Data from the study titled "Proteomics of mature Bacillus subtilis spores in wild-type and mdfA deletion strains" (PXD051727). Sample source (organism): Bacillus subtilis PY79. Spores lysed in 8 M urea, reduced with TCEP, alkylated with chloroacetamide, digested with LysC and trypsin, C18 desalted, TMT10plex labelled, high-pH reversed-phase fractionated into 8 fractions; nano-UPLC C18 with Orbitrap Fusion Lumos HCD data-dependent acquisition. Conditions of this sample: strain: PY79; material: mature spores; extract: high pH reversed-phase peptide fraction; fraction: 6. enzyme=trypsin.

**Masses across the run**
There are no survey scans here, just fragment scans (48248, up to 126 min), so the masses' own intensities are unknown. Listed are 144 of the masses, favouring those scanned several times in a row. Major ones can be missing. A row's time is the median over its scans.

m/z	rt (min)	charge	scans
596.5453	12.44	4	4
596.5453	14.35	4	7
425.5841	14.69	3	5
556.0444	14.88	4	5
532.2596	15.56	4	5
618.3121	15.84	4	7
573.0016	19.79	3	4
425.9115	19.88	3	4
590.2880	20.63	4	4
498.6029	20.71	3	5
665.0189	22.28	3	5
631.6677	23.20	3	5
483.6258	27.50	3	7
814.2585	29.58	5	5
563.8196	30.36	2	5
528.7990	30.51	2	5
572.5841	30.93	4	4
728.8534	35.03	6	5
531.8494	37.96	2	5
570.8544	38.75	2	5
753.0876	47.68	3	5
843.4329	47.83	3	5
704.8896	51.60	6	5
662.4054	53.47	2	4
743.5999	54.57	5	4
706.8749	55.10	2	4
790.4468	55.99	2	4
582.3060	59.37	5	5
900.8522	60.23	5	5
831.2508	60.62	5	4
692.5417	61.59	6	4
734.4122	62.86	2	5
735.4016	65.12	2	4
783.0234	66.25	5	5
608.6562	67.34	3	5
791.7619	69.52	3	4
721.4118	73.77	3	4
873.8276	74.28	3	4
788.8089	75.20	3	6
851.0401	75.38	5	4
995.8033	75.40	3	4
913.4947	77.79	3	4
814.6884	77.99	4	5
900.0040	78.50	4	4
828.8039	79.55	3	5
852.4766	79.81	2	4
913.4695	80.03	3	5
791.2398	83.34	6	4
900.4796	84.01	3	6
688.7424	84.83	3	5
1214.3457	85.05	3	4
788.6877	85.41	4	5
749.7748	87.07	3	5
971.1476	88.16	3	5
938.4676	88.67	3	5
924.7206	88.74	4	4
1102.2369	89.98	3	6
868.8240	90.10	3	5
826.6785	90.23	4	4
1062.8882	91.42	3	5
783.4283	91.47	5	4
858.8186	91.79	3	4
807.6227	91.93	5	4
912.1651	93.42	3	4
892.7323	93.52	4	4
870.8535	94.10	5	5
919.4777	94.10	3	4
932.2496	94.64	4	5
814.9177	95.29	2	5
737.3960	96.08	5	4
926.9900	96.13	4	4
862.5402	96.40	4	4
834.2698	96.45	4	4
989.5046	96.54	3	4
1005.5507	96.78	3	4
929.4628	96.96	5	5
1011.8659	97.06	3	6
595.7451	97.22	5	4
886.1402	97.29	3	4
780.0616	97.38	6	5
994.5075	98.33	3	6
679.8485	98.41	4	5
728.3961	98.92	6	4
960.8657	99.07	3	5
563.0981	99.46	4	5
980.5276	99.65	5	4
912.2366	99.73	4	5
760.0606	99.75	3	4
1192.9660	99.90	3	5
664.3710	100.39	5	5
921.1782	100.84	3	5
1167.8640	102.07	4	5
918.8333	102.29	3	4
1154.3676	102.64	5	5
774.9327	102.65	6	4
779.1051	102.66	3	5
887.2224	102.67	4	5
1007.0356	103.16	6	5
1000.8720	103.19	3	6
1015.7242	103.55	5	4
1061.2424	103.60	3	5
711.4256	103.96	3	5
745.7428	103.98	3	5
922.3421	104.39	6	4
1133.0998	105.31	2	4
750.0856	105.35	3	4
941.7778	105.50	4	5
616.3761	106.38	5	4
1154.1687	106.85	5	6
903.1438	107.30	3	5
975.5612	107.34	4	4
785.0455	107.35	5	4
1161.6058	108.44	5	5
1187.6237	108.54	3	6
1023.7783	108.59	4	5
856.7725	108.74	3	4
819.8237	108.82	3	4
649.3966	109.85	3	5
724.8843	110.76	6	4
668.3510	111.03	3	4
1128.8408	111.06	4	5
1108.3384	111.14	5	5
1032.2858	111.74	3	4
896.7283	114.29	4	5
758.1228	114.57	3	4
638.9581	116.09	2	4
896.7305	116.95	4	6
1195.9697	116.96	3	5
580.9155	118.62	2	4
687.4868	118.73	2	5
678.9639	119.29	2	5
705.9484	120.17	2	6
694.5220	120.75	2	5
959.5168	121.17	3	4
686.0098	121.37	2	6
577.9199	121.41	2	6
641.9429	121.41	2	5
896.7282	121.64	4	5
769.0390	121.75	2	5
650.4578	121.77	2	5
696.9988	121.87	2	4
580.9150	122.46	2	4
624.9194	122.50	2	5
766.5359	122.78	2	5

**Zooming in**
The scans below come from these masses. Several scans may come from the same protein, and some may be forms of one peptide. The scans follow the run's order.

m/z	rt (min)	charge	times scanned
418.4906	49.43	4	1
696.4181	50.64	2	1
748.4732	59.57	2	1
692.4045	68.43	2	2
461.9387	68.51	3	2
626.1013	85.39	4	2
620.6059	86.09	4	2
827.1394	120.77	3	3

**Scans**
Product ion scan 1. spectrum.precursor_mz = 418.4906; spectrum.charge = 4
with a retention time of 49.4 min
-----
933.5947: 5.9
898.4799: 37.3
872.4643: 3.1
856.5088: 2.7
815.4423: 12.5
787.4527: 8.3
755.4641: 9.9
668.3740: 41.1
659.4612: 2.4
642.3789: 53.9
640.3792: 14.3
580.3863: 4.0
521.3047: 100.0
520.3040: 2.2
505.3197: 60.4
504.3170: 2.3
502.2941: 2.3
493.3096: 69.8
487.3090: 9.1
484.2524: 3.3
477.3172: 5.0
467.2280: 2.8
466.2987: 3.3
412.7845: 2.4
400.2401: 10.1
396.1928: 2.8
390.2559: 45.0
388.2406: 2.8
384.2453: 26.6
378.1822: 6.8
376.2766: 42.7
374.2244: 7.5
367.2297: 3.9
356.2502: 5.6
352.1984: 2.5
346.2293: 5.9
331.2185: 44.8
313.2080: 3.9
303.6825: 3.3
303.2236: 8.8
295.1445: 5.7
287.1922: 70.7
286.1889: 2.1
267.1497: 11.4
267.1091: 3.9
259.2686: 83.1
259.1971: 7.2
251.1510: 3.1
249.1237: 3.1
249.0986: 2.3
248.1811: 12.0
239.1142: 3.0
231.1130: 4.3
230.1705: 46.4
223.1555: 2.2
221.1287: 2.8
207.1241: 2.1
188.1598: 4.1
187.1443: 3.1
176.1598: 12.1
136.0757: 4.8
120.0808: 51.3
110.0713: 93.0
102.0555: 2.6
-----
Assignments: y1 +K(+229.16) = 376.2766; y2 +E = 505.3197; y3 +H = 642.3789; y4 +L = 755.4641; y5 +T = 856.5088; y6^2+ +F = 502.2941; b1 +(+229.16)-G = 287.1922; b2 +P = 384.2453; b3 +H = 521.3047; b4 +F = 668.3740; b5 +F = 815.4423; y2-H2O = 487.3090; b6-H2O = 898.4799; a1 = 259.1971; a2 = 356.2502; a3 = 493.3096; a4 = 640.3792; a5 = 787.4527; internal-FT-CO = 221.1287; internal-LH-CO = 223.1555; internal-FT-H2O = 231.1130; internal-HE-CO = 239.1142; internal-HE-H2O = 249.0986; internal-FT = 249.1237; internal-LH = 251.1510; internal-HE = 267.1091; internal-FF-CO = 267.1497; internal-FF = 295.1445; internal-TLH = 352.1984; internal-FFT-H2O = 378.1822; internal-FFT = 396.1928; E immonium = 102.0555; H immonium = 110.0713; F immonium = 120.0808; intact tag = 230.1705
Candidates, best first:
- (+229.16)-GPHFFTLHEK(+229.16) | 0.99
Protein: Metalloregulation DNA-binding stress protein (mrgA, P37960)

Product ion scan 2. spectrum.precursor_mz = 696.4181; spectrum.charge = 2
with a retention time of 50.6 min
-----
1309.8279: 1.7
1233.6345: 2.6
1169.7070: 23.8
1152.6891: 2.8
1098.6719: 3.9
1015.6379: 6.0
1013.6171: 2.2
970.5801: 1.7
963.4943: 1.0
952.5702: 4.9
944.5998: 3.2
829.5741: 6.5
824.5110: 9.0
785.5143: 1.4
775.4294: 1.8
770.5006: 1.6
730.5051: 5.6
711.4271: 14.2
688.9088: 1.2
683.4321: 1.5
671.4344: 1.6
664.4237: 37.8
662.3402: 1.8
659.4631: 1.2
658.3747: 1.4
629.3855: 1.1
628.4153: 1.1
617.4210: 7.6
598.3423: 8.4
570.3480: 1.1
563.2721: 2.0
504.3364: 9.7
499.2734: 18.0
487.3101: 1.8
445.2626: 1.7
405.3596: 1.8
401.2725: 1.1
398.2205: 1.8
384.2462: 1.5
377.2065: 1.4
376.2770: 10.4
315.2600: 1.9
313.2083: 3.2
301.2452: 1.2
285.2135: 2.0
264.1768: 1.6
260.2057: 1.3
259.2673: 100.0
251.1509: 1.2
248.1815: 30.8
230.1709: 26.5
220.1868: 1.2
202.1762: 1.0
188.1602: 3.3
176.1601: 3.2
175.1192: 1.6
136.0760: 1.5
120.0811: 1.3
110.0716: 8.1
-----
Assignments: y1 +K(+229.16) = 376.2770; y2 +Q = 504.3364; y3 +I = 617.4210; y4 +L = 730.5051; y5 +V = 829.5741; y6 +D = 944.5998; y7 +A = 1015.6379; b1 +(+229.16)-M(+15.99) = 377.2065; b3 +AD = 563.2721; b4 +V = 662.3402; b5 +L = 775.4294; y2-NH3 = 487.3101; b2-CH4SO = 384.2462; b3-CH4SO = 499.2734; b4-CH4SO = 598.3423; b5-CH4SO = 711.4271; b6-CH4SO = 824.5110; b7-CH4SO = 952.5702; precursor-CH4SO^2+ = 664.4237; intact tag = 230.1709
Candidates, best first:
- (+229.16)-M(+15.99)ADVLIQK(+229.16) | 0.90
Protein: Probable metallo-hydrolase YflN (yflN, O34409)

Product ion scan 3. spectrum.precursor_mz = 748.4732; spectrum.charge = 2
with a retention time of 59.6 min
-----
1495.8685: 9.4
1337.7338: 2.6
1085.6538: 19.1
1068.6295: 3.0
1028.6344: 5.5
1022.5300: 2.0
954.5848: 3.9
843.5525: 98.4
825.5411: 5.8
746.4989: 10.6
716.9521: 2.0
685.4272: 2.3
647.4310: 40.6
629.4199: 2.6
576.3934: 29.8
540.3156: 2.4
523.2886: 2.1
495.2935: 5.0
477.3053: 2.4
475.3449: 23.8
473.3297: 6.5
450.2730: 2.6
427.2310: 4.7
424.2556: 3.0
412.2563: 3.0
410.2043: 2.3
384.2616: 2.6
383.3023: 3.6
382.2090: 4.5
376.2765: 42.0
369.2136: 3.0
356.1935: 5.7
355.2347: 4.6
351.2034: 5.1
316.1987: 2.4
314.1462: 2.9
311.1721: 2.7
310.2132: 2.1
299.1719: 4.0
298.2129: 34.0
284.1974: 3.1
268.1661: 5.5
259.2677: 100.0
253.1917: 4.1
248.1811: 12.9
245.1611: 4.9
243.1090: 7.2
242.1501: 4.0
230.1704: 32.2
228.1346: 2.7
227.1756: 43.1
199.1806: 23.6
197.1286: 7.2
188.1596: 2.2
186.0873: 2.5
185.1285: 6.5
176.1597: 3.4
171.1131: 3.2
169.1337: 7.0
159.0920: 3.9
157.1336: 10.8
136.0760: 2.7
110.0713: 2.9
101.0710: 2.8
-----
Assignments: y1 +K(+229.16) = 376.2765; y2 +V = 475.3449; y3 +T = 576.3934; y4 +A = 647.4310; y5 +V = 746.4989; y6 +P = 843.5525; y8 +GQ = 1028.6344; y9 +G = 1085.6538; b2 +LL = 227.1756; b3 +A = 298.2129; y4-H2O = 629.4199; y6-H2O = 825.5411; y7-NH3 = 954.5848; y7-H2O^2+ = 477.3053; y9-NH3 = 1068.6295; a2 = 199.1806; internal-LA-CO = 157.1336; internal-PV-CO = 169.1337; internal-IG = 171.1131; internal-LA = 185.1285; internal-GQ = 186.0873; internal-PV = 197.1286; internal-IGG = 228.1346; internal-AIG = 242.1501; internal-GGQ = 243.1090; internal-PVA = 268.1661; internal-AIGG = 299.1719; internal-LAIG = 355.2347; internal-IGGQ = 356.1935; internal-PVAT = 369.2136; internal-GQPV = 382.2090; Q immonium = 101.0710; intact tag = 230.1704
Candidates, best first:
- LLAIGGQPVATVK(+229.16) | 0.99
Protein: Metalloregulation DNA-binding stress protein (mrgA, P37960)

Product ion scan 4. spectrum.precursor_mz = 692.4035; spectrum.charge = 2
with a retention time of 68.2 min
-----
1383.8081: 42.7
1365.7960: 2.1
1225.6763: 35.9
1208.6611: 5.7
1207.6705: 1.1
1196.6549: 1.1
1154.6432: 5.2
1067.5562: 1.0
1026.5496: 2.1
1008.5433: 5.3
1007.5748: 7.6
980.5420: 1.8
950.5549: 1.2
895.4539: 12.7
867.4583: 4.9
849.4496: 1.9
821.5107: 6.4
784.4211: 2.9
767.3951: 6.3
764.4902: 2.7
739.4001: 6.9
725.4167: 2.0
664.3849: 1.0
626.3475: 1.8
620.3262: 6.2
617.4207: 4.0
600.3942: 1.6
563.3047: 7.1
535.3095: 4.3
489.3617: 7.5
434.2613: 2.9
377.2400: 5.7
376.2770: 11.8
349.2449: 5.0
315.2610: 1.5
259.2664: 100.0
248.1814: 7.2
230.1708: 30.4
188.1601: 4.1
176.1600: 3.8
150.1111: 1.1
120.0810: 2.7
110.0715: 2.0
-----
Assignments: y1 +K(+229.16) = 376.2770; y2 +L = 489.3617; y3 +Q = 617.4207; y4 +F = 764.4902; y5 +G = 821.5107; y6 +E = 950.5549; y7 +G = 1007.5748; b1 +(+229.16)-F = 377.2400; b2 +G = 434.2613; b3 +E = 563.3047; b4 +G = 620.3262; b5 +F = 767.3951; b6 +Q = 895.4539; b7 +L = 1008.5433; y3-NH3 = 600.3942; a1 = 349.2449; a3 = 535.3095; a5 = 739.4001; a6 = 867.4583; a7 = 980.5420; precursor = 1383.8081; F immonium = 120.0810; intact tag = 230.1708
Candidates, best first:
- (+229.16)-FGEGFQLK(+229.16) | 0.99
Protein: Probable metallo-hydrolase YflN (yflN, O34409)

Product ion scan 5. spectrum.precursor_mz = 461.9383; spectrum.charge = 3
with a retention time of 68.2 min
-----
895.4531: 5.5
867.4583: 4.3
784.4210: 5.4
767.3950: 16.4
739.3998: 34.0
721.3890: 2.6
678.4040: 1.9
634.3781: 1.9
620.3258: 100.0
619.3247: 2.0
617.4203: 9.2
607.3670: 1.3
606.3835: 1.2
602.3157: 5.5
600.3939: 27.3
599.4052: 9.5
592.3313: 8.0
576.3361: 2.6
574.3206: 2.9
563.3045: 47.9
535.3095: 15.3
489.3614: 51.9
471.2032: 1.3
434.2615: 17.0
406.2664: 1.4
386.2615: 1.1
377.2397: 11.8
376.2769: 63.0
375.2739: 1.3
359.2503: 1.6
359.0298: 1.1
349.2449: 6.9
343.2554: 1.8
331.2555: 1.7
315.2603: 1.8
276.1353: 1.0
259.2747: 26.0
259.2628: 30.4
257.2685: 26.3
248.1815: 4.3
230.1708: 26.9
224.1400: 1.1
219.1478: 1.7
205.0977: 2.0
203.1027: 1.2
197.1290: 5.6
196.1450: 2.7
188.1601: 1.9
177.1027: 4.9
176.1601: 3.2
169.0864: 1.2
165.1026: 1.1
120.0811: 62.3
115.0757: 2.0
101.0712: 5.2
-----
The same neutral mass as scan 4, in a different charge state and at about the same time. Shared peaks include that scan's b2, b3, b4, b5, b6, y1, y2 and y3.
Assignments: y1 +K(+229.16) = 376.2769; y2 +L = 489.3614; y3 +Q = 617.4203; b1 +(+229.16)-F = 377.2397; b2 +G = 434.2615; b3 +E = 563.3045; b4 +G = 620.3258; b5 +F = 767.3950; b6 +Q = 895.4531; y1-NH3 = 359.2503; y3-H2O = 599.4052; y3-NH3 = 600.3939; b4-H2O = 602.3157; a1 = 349.2449; a2 = 406.2664; a3 = 535.3095; a4 = 592.3313; a5 = 739.3998; a6 = 867.4583; internal-GF-CO = 177.1027; internal-GF = 205.0977; internal-FQ = 276.1353; Q immonium = 101.0712; F immonium = 120.0811; intact tag = 230.1708
Candidates, best first:
- (+229.16)-FGEGFQLK(+229.16) | 0.99
Protein: Probable metallo-hydrolase YflN (yflN, O34409)

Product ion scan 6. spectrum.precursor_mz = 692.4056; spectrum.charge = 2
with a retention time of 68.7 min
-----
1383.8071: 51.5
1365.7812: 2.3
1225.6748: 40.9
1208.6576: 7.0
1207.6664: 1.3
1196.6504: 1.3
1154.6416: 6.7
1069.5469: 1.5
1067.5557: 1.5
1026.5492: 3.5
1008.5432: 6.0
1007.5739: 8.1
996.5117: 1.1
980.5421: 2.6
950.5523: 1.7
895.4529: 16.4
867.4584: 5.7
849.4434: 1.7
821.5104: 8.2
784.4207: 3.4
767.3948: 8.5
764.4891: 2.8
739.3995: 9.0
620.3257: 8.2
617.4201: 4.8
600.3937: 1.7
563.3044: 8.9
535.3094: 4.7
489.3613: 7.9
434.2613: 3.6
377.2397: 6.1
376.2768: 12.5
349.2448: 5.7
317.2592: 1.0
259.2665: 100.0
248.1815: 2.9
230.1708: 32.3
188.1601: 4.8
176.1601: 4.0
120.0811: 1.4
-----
Same neutral mass as scan 5, in a different charge state and at about the same time. The peaks in common include scan 5's b2, b3, b4, b5, b6, y1, y2 and y3.
Assignments: y1 +K(+229.16) = 376.2768; y2 +L = 489.3613; y3 +Q = 617.4201; y4 +F = 764.4891; y5 +G = 821.5104; y6 +E = 950.5523; y7 +G = 1007.5739; b1 +(+229.16)-F = 377.2397; b2 +G = 434.2613; b3 +E = 563.3044; b4 +G = 620.3257; b5 +F = 767.3948; b6 +Q = 895.4529; b7 +L = 1008.5432; y3-NH3 = 600.3937; a1 = 349.2448; a3 = 535.3094; a5 = 739.3995; a6 = 867.4584; a7 = 980.5421; precursor = 1383.8071; F immonium = 120.0811; intact tag = 230.1708
Candidates, best first:
- (+229.16)-FGEGFQLK(+229.16) | 0.99
Protein: Probable metallo-hydrolase YflN (yflN, O34409)

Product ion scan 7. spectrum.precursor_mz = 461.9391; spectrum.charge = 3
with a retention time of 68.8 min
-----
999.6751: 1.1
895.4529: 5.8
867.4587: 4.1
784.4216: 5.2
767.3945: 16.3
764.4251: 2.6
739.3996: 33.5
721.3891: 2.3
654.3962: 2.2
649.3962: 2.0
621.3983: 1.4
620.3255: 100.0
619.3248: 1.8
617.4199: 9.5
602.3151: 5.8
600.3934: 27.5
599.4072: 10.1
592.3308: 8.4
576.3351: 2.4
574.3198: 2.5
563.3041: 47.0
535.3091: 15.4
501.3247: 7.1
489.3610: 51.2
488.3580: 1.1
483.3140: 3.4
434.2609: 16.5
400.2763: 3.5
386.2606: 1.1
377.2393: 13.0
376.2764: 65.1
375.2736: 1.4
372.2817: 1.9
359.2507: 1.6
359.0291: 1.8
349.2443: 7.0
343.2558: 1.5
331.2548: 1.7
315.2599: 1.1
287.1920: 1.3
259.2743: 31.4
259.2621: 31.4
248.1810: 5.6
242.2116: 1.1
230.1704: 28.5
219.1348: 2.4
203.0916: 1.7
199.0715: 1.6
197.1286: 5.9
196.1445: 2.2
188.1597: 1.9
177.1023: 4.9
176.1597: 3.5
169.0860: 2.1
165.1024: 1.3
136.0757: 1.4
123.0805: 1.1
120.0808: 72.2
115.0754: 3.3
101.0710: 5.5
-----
Same neutral mass as scan 6, in a different charge state and at about the same time. Recurring here: that scan's b2, b3, b4, b5, b6, y1, y2 and y3.
Assignments: y1 +K(+229.16) = 376.2764; y2 +L = 489.3610; y3 +Q = 617.4199; b1 +(+229.16)-F = 377.2393; b2 +G = 434.2609; b3 +E = 563.3041; b4 +G = 620.3255; b5 +F = 767.3945; b6 +Q = 895.4529; y1-NH3 = 359.2507; y3-H2O = 599.4072; y3-NH3 = 600.3934; b4-H2O = 602.3151; a1 = 349.2443; a3 = 535.3091; a4 = 592.3308; a5 = 739.3996; a6 = 867.4587; Q immonium = 101.0710; F immonium = 120.0808; intact tag = 230.1704
Candidates, best first:
- (+229.16)-FGEGFQLK(+229.16) | 0.99
Protein: Probable metallo-hydrolase YflN (yflN, O34409)

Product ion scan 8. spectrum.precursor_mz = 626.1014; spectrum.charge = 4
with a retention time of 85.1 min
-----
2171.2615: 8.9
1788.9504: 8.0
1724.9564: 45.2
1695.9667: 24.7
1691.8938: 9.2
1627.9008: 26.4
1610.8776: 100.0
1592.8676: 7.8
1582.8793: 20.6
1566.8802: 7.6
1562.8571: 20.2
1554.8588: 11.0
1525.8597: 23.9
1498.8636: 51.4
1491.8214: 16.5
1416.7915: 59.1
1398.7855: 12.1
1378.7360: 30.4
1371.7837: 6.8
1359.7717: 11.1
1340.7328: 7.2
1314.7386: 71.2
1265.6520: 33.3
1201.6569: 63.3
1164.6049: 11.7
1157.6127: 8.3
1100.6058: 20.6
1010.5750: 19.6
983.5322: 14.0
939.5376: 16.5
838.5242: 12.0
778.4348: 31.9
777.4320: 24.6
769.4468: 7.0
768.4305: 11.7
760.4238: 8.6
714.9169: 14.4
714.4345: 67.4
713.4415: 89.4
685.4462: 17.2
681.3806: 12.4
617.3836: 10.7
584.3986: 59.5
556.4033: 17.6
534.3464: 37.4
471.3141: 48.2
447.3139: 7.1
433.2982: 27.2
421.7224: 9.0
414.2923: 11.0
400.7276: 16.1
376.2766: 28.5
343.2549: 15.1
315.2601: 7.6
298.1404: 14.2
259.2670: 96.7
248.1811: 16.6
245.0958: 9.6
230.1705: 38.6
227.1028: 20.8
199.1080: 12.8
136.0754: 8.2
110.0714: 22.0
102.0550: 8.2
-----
Assignments: -
Candidates, best first: unidentified

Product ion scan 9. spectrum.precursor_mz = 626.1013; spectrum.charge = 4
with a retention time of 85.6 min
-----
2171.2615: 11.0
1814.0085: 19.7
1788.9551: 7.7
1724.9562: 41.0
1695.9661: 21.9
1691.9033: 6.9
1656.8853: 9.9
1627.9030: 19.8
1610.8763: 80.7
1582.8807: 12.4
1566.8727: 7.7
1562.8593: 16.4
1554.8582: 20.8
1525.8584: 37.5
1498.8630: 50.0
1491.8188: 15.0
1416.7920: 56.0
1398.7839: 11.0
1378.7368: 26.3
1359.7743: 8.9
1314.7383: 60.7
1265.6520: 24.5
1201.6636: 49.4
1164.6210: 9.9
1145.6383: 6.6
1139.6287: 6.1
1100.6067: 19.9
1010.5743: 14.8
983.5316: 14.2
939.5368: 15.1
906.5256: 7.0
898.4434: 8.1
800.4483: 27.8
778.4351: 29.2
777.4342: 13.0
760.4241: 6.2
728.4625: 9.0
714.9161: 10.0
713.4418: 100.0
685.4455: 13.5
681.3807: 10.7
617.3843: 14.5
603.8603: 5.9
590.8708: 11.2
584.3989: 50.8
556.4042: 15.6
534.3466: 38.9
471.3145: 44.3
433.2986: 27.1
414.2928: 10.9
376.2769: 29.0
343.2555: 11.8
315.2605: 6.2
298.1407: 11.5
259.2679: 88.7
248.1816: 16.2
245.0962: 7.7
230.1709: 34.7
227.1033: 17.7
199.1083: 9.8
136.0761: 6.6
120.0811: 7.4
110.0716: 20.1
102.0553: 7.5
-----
Assignments: -
Candidates, best first: none found

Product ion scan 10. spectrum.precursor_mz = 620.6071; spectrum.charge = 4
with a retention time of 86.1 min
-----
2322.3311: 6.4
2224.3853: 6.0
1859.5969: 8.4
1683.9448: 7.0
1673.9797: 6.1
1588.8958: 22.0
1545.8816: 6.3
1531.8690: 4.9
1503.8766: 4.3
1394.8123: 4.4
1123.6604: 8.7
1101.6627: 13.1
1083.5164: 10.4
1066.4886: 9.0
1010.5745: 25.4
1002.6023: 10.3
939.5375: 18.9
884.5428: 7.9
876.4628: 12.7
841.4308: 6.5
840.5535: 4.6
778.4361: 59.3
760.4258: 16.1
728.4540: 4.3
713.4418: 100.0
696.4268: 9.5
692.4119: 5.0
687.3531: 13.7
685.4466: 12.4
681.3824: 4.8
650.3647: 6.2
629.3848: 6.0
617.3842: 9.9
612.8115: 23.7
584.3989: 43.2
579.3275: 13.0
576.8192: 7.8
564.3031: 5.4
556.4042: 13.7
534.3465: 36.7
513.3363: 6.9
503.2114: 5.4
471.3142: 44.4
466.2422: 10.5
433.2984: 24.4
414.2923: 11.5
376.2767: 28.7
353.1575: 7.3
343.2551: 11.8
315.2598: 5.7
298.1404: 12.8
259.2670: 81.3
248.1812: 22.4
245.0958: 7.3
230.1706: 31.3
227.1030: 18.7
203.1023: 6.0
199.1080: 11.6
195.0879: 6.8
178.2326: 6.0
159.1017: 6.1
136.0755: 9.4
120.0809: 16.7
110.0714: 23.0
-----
Assignments: y1 +K(+229.16) = 376.2767; y2 +G = 433.2984; y3 +T = 534.3465; y4 +M(+15.99) = 681.3824; y5 +P = 778.4361; b1 +(+229.16)-L = 343.2551; b2 +A = 414.2923; b3 +G = 471.3142; b4 +L = 584.3989; b5 +E = 713.4418; b7 +PE = 939.5375; b8 +A = 1010.5745; b9 +L = 1123.6604; b12 +LTG = 1394.8123; b13 +H = 1531.8690; b14 +G = 1588.8958; y4-CH4SO = 617.3842; y5-H2O = 760.4258; y7-CH4SO = 884.5428; a1 = 315.2598; a4 = 556.4042; a5 = 685.4466; a13 = 1503.8766; internal-GH = 195.0879; internal-EP-CO = 199.1080; internal-EP = 227.1030; internal-PM(+15.99) = 245.0958; internal-PEA = 298.1404; internal-TGHG = 353.1575; H immonium = 110.0714; intact tag = 230.1706
Candidates, best first:
- (+229.16)-LAGLEPEALLTGHGIPM(+15.99)TGK(+229.16) | 0.99
Protein: Probable metallo-hydrolase YflN (yflN, O34409)

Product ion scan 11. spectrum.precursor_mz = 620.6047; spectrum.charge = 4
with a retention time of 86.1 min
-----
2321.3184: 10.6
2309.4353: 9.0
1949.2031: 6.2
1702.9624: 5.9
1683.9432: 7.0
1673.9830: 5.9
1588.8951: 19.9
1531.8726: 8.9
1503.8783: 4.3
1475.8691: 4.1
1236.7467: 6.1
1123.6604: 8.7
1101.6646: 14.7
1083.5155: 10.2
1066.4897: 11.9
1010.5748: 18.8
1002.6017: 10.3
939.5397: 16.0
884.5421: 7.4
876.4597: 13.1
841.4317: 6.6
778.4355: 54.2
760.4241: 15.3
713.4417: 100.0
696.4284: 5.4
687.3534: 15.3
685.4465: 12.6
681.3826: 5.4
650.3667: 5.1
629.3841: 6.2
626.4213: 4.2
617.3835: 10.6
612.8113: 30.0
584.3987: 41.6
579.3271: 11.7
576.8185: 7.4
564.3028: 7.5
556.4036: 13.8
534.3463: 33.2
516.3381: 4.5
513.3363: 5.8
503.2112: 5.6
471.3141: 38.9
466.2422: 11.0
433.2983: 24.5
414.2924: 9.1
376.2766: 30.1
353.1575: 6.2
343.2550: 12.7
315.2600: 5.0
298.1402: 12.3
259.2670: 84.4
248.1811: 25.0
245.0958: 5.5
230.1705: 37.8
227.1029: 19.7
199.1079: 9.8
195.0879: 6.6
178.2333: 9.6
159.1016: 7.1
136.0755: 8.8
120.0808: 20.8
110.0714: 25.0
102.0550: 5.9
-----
Same precursor as scan 10 and at about the same time. The peaks in common include scan 10's b9, b13, b14, y1, y2, y3, y4 and y5.
Assignments: y1 +K(+229.16) = 376.2766; y2 +G = 433.2983; y3 +T = 534.3463; y4 +M(+15.99) = 681.3826; y5 +P = 778.4355; b1 +(+229.16)-L = 343.2550; b2 +A = 414.2924; b3 +G = 471.3141; b4 +L = 584.3987; b5 +E = 713.4417; b7 +PE = 939.5397; b8 +A = 1010.5748; b9 +L = 1123.6604; b10 +L = 1236.7467; b13 +TGH = 1531.8726; b14 +G = 1588.8951; y3-H2O = 516.3381; y4-CH4SO = 617.3835; y5-H2O = 760.4241; y7-CH4SO = 884.5421; a1 = 315.2600; a4 = 556.4036; a5 = 685.4465; a13 = 1503.8783; internal-GH = 195.0879; internal-EP-CO = 199.1079; internal-EP = 227.1029; internal-PM(+15.99) = 245.0958; internal-PEA = 298.1402; internal-TGHG = 353.1575; E immonium = 102.0550; H immonium = 110.0714; intact tag = 230.1705
Candidates, best first:
- (+229.16)-LAGLEPEALLTGHGIPM(+15.99)TGK(+229.16) | 0.99
Protein: Probable metallo-hydrolase YflN (yflN, O34409)

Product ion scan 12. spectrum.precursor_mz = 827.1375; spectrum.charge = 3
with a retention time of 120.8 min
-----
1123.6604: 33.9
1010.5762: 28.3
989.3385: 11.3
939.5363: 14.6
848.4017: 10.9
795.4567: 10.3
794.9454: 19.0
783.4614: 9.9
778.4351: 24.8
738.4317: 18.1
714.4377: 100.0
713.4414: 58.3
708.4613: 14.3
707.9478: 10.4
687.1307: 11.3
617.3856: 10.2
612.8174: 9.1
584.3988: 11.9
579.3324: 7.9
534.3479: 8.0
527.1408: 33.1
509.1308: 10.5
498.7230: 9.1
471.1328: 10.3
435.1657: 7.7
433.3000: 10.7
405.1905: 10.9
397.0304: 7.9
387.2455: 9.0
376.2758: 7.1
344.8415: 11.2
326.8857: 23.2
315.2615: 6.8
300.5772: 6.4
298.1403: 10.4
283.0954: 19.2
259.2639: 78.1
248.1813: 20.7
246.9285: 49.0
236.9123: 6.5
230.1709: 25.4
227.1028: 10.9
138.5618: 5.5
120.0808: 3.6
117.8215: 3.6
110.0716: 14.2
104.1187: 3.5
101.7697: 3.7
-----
Same neutral mass as scan 11, at another charge, but 35 min later. The peaks in common include that scan's b5, b7, b8, b9, y1, y2, y3 and y5.
Assignments: y1 +K(+229.16) = 376.2758; y2 +G = 433.3000; y3 +T = 534.3479; y5 +PM(+15.99) = 778.4351; b4 = 584.3988; b5 +E = 713.4414; b7 +PE = 939.5363; b8 +A = 1010.5762; b9 +L = 1123.6604; b14^2+ = 794.9454; y4-CH4SO = 617.3856; y5-CH4SO = 714.4377; a1 = 315.2615; internal-PEA = 298.1403; H immonium = 110.0716; intact tag = 230.1709
Candidates, best first:
- (+229.16)-LAGLEPEALLTGHGIPM(+15.99)TGK(+229.16) | 0.99
Protein: Probable metallo-hydrolase YflN (yflN, O34409)

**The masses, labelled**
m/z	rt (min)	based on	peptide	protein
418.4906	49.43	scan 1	(+229.16)-GPHFFTLHEK(+229.16)	mrgA
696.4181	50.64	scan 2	(+229.16)-M(+15.99)ADVLIQK(+229.16)	yflN
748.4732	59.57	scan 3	LLAIGGQPVATVK(+229.16)	mrgA
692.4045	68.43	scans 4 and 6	(+229.16)-FGEGFQLK(+229.16)	yflN
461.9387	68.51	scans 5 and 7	(+229.16)-FGEGFQLK(+229.16)	yflN
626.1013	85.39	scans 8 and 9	unknown	-
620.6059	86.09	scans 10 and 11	(+229.16)-LAGLEPEALLTGHGIPM(+15.99)TGK(+229.16)	yflN
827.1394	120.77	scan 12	(+229.16)-LAGLEPEALLTGHGIPM(+15.99)TGK(+229.16)	yflN

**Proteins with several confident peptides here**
- Scans 1 and 3: 2 peptides of Metalloregulation DNA-binding stress protein (mrgA, P37960). These scans cover residues 40-49 and 68-80 of its 153 residues.
- Scans 2, 4, 5, 6, 7, 10, 11 and 12: 3 peptides of Probable metallo-hydrolase YflN (yflN, O34409). These scans cover residues 67-74, 198-205 and 229-248 of its 264 residues.